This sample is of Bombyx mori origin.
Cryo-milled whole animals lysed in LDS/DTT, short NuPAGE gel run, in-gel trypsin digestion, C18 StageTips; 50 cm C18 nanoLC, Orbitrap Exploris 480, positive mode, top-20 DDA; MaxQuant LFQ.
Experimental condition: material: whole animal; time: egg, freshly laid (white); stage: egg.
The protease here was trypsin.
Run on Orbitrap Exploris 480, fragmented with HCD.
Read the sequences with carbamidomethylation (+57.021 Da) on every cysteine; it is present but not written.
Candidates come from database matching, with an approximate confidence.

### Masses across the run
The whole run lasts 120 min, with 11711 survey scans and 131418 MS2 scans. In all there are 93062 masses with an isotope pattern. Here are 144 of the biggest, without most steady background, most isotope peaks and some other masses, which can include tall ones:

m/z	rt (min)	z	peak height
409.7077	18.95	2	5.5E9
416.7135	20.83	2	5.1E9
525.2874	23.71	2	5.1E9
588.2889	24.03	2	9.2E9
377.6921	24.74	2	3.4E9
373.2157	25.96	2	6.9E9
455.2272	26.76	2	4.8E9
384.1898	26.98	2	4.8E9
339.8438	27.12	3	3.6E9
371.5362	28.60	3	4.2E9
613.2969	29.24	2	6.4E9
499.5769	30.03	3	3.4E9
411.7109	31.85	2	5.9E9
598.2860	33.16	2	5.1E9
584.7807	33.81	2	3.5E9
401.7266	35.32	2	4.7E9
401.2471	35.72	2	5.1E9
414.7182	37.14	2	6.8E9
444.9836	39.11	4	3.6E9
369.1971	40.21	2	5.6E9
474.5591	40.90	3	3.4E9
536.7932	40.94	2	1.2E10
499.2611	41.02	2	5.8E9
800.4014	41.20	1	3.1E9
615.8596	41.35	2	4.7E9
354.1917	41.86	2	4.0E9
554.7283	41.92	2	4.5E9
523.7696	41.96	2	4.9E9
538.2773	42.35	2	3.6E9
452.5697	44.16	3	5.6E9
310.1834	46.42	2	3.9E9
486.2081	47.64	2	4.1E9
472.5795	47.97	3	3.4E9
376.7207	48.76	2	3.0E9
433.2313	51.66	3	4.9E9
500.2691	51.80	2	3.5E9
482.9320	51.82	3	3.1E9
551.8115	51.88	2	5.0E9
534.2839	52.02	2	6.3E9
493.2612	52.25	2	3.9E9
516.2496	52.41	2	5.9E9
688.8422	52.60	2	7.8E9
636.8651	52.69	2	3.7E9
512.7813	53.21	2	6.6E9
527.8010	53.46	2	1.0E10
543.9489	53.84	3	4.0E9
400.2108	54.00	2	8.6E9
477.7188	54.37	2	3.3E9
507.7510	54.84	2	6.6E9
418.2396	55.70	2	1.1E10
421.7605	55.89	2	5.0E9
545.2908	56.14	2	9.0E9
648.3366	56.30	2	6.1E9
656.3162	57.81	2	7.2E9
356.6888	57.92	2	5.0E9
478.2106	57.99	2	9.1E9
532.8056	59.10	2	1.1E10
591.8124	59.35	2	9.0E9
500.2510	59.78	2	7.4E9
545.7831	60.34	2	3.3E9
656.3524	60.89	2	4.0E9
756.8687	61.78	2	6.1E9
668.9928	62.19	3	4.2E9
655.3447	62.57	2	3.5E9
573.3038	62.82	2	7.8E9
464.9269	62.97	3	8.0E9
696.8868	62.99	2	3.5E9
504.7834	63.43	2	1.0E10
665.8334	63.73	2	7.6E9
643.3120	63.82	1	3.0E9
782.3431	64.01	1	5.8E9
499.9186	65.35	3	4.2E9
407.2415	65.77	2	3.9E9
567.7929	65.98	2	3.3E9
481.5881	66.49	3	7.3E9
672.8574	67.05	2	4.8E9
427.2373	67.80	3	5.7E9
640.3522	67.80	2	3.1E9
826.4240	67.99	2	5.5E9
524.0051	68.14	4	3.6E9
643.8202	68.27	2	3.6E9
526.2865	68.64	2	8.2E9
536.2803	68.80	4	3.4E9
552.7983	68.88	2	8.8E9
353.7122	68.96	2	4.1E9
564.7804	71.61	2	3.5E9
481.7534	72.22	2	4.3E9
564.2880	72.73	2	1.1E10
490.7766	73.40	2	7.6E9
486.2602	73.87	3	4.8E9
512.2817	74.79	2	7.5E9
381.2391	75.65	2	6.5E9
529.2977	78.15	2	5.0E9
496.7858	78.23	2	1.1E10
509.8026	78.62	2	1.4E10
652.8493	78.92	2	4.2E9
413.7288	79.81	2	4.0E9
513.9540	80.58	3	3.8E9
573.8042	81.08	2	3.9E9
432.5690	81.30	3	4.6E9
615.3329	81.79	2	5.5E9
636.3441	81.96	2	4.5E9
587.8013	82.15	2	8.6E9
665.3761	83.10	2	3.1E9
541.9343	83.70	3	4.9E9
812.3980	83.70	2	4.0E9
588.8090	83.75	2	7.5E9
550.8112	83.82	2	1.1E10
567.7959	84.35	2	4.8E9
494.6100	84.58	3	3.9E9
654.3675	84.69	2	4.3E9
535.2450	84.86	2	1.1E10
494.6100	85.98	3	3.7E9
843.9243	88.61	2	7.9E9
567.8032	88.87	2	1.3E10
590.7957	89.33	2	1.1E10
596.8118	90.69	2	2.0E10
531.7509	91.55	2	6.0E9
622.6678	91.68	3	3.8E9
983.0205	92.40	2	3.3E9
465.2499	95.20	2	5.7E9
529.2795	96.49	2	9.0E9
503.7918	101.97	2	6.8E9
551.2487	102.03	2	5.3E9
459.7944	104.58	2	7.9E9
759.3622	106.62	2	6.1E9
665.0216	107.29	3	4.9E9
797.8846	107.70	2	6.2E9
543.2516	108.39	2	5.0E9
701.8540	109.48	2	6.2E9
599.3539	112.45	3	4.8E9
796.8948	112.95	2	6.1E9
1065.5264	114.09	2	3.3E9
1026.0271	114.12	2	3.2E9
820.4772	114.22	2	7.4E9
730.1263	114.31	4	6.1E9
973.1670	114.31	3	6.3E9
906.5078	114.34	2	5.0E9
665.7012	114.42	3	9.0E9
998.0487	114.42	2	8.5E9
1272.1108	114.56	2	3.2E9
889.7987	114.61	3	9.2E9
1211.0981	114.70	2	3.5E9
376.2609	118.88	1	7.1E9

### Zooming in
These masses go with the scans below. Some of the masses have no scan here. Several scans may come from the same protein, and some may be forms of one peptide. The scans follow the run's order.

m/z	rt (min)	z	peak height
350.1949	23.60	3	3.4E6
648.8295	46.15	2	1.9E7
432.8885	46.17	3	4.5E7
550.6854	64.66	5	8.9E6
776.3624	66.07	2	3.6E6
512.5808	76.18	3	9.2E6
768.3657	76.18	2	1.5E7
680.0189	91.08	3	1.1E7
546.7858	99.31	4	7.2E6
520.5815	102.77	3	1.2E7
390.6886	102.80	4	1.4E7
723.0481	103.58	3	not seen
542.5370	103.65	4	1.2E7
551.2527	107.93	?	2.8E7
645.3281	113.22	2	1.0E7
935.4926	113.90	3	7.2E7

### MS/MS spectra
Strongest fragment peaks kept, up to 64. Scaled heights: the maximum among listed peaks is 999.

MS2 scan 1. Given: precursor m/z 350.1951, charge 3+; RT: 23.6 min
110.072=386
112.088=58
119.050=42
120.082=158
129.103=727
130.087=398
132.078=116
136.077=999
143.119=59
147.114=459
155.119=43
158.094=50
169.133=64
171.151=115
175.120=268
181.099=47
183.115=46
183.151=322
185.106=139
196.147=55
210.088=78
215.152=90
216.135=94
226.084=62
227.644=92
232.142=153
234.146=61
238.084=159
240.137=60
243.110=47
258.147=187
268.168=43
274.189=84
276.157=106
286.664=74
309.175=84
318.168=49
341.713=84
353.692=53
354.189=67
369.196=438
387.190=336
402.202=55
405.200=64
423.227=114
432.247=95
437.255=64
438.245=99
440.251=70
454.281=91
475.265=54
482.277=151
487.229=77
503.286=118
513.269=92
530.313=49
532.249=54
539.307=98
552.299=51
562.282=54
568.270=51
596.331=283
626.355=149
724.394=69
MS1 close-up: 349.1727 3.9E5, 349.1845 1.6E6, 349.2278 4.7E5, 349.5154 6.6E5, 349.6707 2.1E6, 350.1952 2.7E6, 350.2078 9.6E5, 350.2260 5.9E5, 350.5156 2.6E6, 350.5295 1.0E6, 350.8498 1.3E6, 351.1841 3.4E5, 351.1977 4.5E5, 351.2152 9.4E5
Likeliest peptide: PINQGGIHGR (confident)
Peak annotations: y(1) (175.120) | y(2) (232.142) | y(3) (369.196) | y(3)^2 (185.106) | y(4) (482.277) | y(5) (539.307) | y(6) (596.331) | y(7) (724.394) | y(1)-NH3 (158.094) | y(7)-NH3^2 (354.189) | a(2) (183.151) | internal QGG (243.110) | immonium H (110.072) | immonium R-NH3 (112.088)

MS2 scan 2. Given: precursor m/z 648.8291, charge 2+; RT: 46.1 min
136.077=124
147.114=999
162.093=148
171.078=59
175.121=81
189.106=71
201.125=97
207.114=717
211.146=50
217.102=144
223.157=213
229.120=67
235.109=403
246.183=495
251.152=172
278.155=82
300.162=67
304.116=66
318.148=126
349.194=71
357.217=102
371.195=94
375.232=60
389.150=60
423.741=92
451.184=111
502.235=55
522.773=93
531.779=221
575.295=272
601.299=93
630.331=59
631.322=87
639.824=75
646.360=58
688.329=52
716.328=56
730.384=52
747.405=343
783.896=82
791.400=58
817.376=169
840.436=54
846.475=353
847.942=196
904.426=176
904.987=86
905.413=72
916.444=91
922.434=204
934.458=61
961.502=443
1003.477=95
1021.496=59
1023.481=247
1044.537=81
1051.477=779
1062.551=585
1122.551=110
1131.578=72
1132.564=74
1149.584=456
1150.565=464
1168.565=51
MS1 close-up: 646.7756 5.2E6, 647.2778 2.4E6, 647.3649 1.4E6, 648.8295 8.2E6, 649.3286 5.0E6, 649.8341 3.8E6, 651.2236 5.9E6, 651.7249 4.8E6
Likeliest peptide: FSTDVTRDEVK (confident)
Peak annotations: y(1) (147.114) | y(2) (246.183) | y(5) (646.360) | y(6) (747.405) | y(7) (846.475) | y(7)^2 (423.741) | y(8) (961.502) | y(9) (1062.551) | y(9)^2 (531.779) | y(10) (1149.584) | y(10)^2 (575.295) | b(2) (235.109) | b(4) (451.184) | b(8) (922.434) | b(9) (1051.477) | y(3)-H2O (357.217) | y(6)-NH3 (730.384) | y(9)-H2O (1044.537) | y(9)-H2O^2 (522.773) | y(10)-H2O (1131.578) | y(10)-NH3 (1132.564) | b(2)-H2O (217.102) | b(3)-H2O (318.148) | b(8)-H2O (904.426) | b(8)-NH3 (905.413) | a(2) (207.114) | a(9) (1023.481) | p-H2O^2 (639.824) | internal VT (201.125) | internal EV (229.120) | internal STD (304.116)

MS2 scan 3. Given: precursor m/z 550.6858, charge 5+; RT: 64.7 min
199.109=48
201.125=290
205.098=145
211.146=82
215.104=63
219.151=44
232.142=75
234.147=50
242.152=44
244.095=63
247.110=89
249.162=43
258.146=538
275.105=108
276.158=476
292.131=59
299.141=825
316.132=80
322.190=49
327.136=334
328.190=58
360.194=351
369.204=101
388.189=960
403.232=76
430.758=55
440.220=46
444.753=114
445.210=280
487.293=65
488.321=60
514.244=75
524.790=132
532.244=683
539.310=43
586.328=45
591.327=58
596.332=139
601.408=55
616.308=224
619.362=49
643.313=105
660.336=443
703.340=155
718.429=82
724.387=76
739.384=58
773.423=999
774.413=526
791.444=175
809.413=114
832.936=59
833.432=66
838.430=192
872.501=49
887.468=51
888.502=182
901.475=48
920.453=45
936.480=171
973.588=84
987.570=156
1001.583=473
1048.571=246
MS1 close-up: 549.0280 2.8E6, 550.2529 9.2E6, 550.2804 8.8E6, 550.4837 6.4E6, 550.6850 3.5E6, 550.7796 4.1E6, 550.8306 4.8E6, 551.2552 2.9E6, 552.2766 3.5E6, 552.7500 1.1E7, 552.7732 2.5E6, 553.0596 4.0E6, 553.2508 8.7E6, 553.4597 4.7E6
Likeliest peptide: TVGFQDINAHACVTGKPINQGGIHGR isolated at M+2 (fairly confident)
Peak annotations: y(2) (232.142) | y(3) (369.204) | y(5) (539.310) | y(6) (596.332) | y(7) (724.387) | y(8) (838.430) | y(10) (1048.571) | y(10)^2 (524.790) | y(16)^2 (832.936) | y(17)^2 (901.475) | b(2) (201.125) | b(3) (258.146) | y(16)^2 iso1 (833.432)

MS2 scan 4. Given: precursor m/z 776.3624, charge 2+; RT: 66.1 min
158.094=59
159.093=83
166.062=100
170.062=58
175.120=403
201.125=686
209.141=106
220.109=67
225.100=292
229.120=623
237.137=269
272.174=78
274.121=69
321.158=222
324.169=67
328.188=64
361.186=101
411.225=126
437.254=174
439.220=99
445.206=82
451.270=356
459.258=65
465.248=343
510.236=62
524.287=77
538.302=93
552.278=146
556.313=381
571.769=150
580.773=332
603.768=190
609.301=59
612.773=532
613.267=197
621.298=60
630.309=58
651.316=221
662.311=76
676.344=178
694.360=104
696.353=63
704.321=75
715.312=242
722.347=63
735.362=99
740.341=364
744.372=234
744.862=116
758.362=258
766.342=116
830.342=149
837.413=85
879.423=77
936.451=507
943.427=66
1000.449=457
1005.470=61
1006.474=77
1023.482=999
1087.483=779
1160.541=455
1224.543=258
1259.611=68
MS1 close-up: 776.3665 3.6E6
Likeliest peptide: DIVHSGLDYTM(ox)ER (confident)
Peak annotations: y(1) (175.120) | y(5) (715.312) | y(6) (830.342) | y(7) (943.427) | y(8) (1000.449) | y(9) (1087.483) | y(10) (1224.543) | y(10)^2 (612.773) | y(11)^2 (662.311) | b(2) (229.120) | b(3) (328.188) | b(4) (465.248) | b(5) (552.278) | b(6) (609.301) | b(8) (837.413) | y(1)-NH3 (158.094) | y(5)-CH4SO (651.316) | y(6)-CH4SO (766.342) | y(7)-CH4SO (879.423) | y(8)-CH4SO (936.451) | y(9)-CH4SO (1023.482) | y(10)-CH4SO (1160.541) | y(10)-CH4SO^2 (580.773) | y(10)-H2O^2 (603.768) | y(11)-CH4SO (1259.611) | y(11)-CH4SO^2 (630.309) | a(2) (201.125) | a(4) (437.254) | a(5) (524.287) | internal VHS (324.169)

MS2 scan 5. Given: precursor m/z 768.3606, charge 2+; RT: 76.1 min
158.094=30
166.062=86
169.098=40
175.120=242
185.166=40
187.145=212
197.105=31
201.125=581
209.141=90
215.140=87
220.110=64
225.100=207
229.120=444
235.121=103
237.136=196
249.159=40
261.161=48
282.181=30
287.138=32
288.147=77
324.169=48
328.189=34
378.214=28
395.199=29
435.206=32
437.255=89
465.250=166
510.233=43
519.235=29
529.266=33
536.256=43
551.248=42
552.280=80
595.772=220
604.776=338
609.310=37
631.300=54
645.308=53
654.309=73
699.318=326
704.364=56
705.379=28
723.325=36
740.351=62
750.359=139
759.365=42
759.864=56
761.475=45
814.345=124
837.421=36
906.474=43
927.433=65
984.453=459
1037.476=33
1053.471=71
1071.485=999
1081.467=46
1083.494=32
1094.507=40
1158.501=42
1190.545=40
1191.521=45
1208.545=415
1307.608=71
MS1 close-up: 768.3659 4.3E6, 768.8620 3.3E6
Compared with scan 4, this peptide measures about 16.00 Da lighter. Recurring here: scan 4's b(2), b(3), b(4), b(5), b(6), b(8) and y(1). Shifted by that mass: that scan's y(5) to 699.318, y(6) to 814.345, y(7) to 927.433, y(8) to 984.453, y(9) to 1071.485.
Likeliest peptide: DIVHSGLDYTMER (fairly confident)
Peak annotations: y(1) (175.120) | y(3) (435.206) | y(4) (536.256) | y(5) (699.318) | y(6) (814.345) | y(7) (927.433) | y(8) (984.453) | y(9) (1071.485) | y(10) (1208.545) | y(10)^2 (604.776) | y(11) (1307.608) | y(11)^2 (654.309) | b(2) (229.120) | b(3) (328.189) | b(4) (465.250) | b(5) (552.280) | b(6) (609.310) | b(8) (837.421) | y(1)-NH3 (158.094) | y(2)-NH3 (287.138) | y(9)-H2O (1053.471) | y(10)-H2O (1190.545) | y(10)-NH3 (1191.521) | y(10)-H2O^2 (595.772) | y(11)-H2O^2 (645.308) | a(2) (201.125) | a(4) (437.255) | p-H2O^2 (759.365) | internal HS-CO (197.105) | internal VH-CO (209.141) | internal HS (225.100) | internal VH (237.136) | internal VHS (324.169) | p-H2O^2 iso1 (759.864)

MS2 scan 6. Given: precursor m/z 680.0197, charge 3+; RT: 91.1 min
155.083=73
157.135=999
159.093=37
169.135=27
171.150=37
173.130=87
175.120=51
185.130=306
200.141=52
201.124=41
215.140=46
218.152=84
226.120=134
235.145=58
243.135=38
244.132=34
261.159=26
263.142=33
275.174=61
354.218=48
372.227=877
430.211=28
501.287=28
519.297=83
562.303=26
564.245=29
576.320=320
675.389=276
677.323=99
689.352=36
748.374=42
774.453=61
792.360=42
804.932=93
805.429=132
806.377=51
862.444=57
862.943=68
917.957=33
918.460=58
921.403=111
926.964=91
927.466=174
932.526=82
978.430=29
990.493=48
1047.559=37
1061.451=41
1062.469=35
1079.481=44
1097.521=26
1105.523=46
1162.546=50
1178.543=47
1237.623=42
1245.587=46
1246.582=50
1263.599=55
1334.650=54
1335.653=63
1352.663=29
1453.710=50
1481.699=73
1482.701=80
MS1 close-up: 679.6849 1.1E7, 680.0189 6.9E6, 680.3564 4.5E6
Likeliest peptide: ALEDYRIEN(deam)GTVVGFPGAK isolated at M+1 (fairly confident)
Peak annotations: y(2) (218.152) | y(3) (275.174) | y(4) (372.227) | y(5) (519.297) | y(6) (576.320) | y(7) (675.389) | y(8) (774.453) | y(10) (932.526) | y(11) (1047.559) | y(15)^2 (804.932) | y(16)^2 (862.444) | y(17)^2 (926.964) | b(2) (185.130) | b(6) (748.374) | b(8) (990.493) | b(9) (1105.523) | b(10) (1162.546) | b(11) (1263.599) | y(2)-H2O (200.141) | y(2)-NH3 (201.124) | y(4)-H2O (354.218) | y(17)-H2O^2 (917.957) | y(17)-NH3^2 (918.460) | b(11)-H2O (1245.587) | b(11)-NH3 (1246.582) | a(2) (157.135) | internal PG (155.083) | internal LE-CO (215.140) | internal PGA (226.120) | internal LE (243.135) | internal YRIE (562.303) | internal EDYR (564.245) | y(15)^2 iso1 (805.429) | y(16)^2 iso1 (862.943) | y(17)^2 iso1 (927.466)

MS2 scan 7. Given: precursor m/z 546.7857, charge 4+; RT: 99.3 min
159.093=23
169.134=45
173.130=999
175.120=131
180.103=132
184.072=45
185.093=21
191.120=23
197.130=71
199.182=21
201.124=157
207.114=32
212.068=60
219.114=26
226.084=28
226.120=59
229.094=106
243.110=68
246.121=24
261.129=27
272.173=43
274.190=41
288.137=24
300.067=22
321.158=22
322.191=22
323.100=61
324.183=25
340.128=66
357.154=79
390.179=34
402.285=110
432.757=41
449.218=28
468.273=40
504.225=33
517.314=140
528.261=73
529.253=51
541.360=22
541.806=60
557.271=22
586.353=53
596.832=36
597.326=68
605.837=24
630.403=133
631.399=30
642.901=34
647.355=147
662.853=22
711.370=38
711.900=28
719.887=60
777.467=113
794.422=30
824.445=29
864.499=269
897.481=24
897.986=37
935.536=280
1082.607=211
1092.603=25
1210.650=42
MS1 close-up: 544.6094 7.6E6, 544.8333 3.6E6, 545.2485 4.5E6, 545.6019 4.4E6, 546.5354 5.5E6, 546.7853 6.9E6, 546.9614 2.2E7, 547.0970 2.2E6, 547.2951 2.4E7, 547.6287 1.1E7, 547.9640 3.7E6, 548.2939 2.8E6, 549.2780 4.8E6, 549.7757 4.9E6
Likeliest peptide: LM(ox)EPCDHILEIQFPLRR isolated at M+1 (leaning)
Peak annotations: y(1) (175.120) | y(4) (541.360) | y(9)^2 (586.353) | y(10)^2 (642.901) | y(14)^2 (897.481) | b(2) (261.129) | b(2)-CH4SO (197.130) | y(14)^2 iso1 (897.986)

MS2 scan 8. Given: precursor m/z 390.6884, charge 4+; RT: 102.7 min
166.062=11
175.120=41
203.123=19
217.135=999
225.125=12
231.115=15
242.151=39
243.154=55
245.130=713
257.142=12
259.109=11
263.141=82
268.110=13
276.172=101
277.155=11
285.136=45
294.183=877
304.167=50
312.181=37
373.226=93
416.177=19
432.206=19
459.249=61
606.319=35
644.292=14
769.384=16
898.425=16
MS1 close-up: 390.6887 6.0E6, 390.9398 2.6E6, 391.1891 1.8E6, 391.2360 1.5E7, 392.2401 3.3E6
Likeliest peptide: FFHMVEYFFHR (fairly confident)
Peak annotations: y(1) (175.120) | y(2) (312.181) | y(3) (459.249) | y(4) (606.319) | y(5) (769.384) | y(6) (898.425) | b(3) (432.206)

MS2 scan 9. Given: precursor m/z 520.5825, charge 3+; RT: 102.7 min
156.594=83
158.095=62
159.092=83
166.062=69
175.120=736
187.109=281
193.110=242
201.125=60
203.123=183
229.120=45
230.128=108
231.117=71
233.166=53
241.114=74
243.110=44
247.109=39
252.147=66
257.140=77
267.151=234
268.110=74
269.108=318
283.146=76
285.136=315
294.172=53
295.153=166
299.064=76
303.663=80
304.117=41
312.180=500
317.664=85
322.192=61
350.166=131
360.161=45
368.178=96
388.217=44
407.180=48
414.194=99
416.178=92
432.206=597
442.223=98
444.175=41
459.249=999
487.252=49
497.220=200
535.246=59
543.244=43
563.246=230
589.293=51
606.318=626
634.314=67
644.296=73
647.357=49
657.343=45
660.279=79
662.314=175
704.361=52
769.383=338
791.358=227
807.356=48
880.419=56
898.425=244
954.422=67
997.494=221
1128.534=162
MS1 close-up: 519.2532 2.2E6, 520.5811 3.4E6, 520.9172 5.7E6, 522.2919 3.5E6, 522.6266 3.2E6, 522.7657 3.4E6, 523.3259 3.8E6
The same neutral mass as scan 8, in a different charge state and at about the same time. Recurring here: scan 8's b(3), y(1), y(2), y(3), y(4), y(5) and y(6).
Likeliest peptide: FFHMVEYFFHR (fairly confident)
Peak annotations: y(1) (175.120) | y(2) (312.180) | y(2)^2 (156.594) | y(3) (459.249) | y(3)^2 (230.128) | y(4) (606.318) | y(4)^2 (303.663) | y(5) (769.383) | y(6) (898.425) | y(7) (997.494) | y(8) (1128.534) | b(3) (432.206) | b(4) (563.246) | b(5) (662.314) | b(6) (791.358) | b(7) (954.422) | y(1)-NH3 (158.095) | y(2)-H2O (294.172) | y(2)-NH3 (295.153) | y(3)-NH3 (442.223) | y(4)-NH3 (589.293) | y(6)-H2O (880.419) | b(3)-H2O (414.194) | a(2) (267.151) | internal VE-CO (201.125) | internal MV-CO (203.123) | internal VE (229.120) | internal MV (231.117) | internal HM-CO (241.114) | internal FH-CO (257.140) | internal HM (269.108) | internal FH (285.136) | internal MVE (360.161) | internal HMV (368.178) | internal FHM (416.178) | internal HMVE (497.220)

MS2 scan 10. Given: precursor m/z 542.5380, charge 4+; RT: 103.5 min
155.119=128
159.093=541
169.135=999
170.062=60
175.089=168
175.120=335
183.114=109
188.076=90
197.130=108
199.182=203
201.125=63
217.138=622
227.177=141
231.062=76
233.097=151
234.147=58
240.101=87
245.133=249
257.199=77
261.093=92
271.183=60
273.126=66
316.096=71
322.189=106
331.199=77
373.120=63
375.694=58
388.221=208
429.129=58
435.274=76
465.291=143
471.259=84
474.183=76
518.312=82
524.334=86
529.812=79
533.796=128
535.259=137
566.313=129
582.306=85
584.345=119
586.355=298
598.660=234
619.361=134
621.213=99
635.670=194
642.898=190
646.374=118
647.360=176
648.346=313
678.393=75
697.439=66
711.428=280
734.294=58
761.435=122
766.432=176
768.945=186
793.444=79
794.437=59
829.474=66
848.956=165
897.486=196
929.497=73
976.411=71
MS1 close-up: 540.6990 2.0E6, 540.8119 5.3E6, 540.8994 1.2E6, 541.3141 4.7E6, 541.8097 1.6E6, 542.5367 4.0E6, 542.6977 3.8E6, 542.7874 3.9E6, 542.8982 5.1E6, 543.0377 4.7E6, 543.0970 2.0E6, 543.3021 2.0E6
Likeliest peptide: LMEPCDHILEIQFPLRR (confident)
Peak annotations: y(1) (175.120) | y(4)^2 (271.183) | y(7)^2 (465.291) | y(8)^2 (529.812) | y(9)^2 (586.355) | y(10)^2 (642.898) | y(11)^2 (711.428) | y(12)^2 (768.945) | y(13)^2 (848.956) | y(13)^3 (566.313) | y(14)^2 (897.486) | y(14)^3 (598.660) | b(2) (245.133) | y(4)-NH3 (524.334) | a(2) (217.138) | internal PCD (373.120)
Further peaks fit a co-eluting peptide: KKPVALLM(ox)HGLLGSADDWLLM(ox)GPSK/5 at m/z 542.70, with y(2) (234.147) | b(2) (257.199) | y(3) (331.199) | y(4) (388.221) | y(5) (535.259) | y(6) (648.346)

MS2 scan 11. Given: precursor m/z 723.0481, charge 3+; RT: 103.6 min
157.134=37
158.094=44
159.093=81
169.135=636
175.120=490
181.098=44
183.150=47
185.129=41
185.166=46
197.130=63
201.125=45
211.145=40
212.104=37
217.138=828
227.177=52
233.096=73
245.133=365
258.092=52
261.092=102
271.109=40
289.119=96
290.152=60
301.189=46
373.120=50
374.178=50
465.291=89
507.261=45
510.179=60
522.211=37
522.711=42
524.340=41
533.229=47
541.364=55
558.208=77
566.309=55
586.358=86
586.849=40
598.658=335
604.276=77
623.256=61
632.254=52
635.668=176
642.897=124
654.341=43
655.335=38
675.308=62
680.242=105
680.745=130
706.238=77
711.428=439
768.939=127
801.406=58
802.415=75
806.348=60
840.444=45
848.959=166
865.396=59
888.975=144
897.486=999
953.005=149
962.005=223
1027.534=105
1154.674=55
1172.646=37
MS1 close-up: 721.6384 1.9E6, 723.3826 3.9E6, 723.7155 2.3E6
The same neutral mass as scan 10, at another charge and at about the same time. Shared peaks include scan 10's y(7)^2, y(9)^2, y(10)^2, y(11)^2, y(12)^2, y(13)^2, y(14)^2 and y(14)^3.
Likeliest peptide: LMEPCDHILEIQFPLRR (confident)
Peak annotations: y(1) (175.120) | y(4) (541.364) | y(7)^2 (465.291) | y(9)^2 (586.358) | y(10)^2 (642.897) | y(11)^2 (711.428) | y(12)^2 (768.939) | y(13)^2 (848.959) | y(14)^2 (897.486) | y(14)^3 (598.658) | y(15)^2 (962.005) | y(16)^2 (1027.534) | b(2) (245.133) | b(3) (374.178) | y(1)-NH3 (158.094) | y(4)-NH3 (524.340) | y(9)-NH3 (1154.674) | y(13)-NH3^2 (840.444) | y(14)-NH3^2 (888.975) | y(15)-H2O^2 (953.005) | a(2) (217.138) | internal PL-CO (183.150) | internal PL (211.145) | internal IL (227.177) | internal ME-CO (233.096) | internal PC (258.092) | internal ME (261.092) | internal PCD (373.120) | internal PCDH (510.179)

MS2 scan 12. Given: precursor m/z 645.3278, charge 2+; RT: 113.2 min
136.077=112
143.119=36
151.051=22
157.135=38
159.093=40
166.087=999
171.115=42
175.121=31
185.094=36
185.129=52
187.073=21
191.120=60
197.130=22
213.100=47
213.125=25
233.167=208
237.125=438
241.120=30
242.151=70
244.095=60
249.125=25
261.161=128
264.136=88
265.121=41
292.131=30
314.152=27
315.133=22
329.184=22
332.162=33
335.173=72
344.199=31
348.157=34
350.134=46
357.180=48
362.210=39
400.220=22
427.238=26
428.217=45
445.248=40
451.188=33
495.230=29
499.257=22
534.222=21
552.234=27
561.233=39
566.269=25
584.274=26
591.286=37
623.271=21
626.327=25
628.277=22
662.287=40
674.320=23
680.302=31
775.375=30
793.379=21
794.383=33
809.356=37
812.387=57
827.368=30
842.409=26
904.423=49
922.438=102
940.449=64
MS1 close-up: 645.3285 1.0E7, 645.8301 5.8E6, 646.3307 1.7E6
Likeliest peptide: IFTTYADAGLAF (confident)
Peak annotations: y(1) (166.087) | y(2) (237.125) | b(2) (261.161) | b(3) (362.210) | b(5) (626.327) | b(7) (812.387) | b(9) (940.449) | b(3)-H2O (344.199) | b(4)-H2O (445.248) | b(7)-H2O (794.383) | b(9)-H2O (922.438) | a(2) (233.167) | internal GL-CO (143.119) | internal LA-CO (157.135) | internal GL (171.115) | internal LA (185.129) | internal AD (187.073) | internal AGL (242.151) | internal DAG (244.095) | internal FT (249.125) | internal TY (265.121) | internal ADAG (315.133) | internal DAGL (357.180) | internal TYAD (451.188) | immonium Y (136.077)

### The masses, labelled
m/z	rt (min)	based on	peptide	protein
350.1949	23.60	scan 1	PINQGGIHGR	glutamate dehydrogenase [NAD(P)(+)] (Q2F5R4)
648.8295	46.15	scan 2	FSTDVTRDEVK	glutamate dehydrogenase [NAD(P)(+)] (Q2F5R4)
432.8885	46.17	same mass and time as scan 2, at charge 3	FSTDVTRDEVK	glutamate dehydrogenase [NAD(P)(+)] (Q2F5R4)
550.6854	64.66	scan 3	TVGFQDINAHACVTGKPINQGGIHGR isolated at M+2	glutamate dehydrogenase [NAD(P)(+)] (Q2F5R4)
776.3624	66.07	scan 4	DIVHSGLDYTM(ox)ER	glutamate dehydrogenase [NAD(P)(+)] (Q2F5R4)
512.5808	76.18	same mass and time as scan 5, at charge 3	DIVHSGLDYTMER	glutamate dehydrogenase [NAD(P)(+)] (Q2F5R4)
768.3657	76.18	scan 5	DIVHSGLDYTMER	glutamate dehydrogenase [NAD(P)(+)] (Q2F5R4)
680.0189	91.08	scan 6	ALEDYRIEN(deam)GTVVGFPGAK isolated at M+1	glutamate dehydrogenase [NAD(P)(+)] (Q2F5R4)
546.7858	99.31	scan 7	LM(ox)EPCDHILEIQFPLRR isolated at M+1 (uncertain)	glutamate dehydrogenase [NAD(P)(+)] (Q2F5R4), if the peptide is right
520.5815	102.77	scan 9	FFHMVEYFFHR	glutamate dehydrogenase [NAD(P)(+)] (Q2F5R4)
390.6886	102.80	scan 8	FFHMVEYFFHR	glutamate dehydrogenase [NAD(P)(+)] (Q2F5R4)
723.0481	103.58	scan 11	LMEPCDHILEIQFPLRR	glutamate dehydrogenase [NAD(P)(+)] (Q2F5R4)
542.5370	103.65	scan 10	LMEPCDHILEIQFPLRR	glutamate dehydrogenase [NAD(P)(+)] (Q2F5R4)
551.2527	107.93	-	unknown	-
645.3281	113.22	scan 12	IFTTYADAGLAF	glutamate dehydrogenase [NAD(P)(+)] (Q2F5R4)
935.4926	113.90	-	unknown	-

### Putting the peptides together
- Scans 1, 2, 3, 4, 5, 6, 8, 9, 10, 11 and 12: 8 peptides of glutamate dehydrogenase [NAD(P)(+)] (692939, Q2F5R4). These scans cover residues 62-72, 104-120, 148-158, 239-264, 343-361, 501-513 and 543-554 of its 554 residues. Scan 7 may belong here too.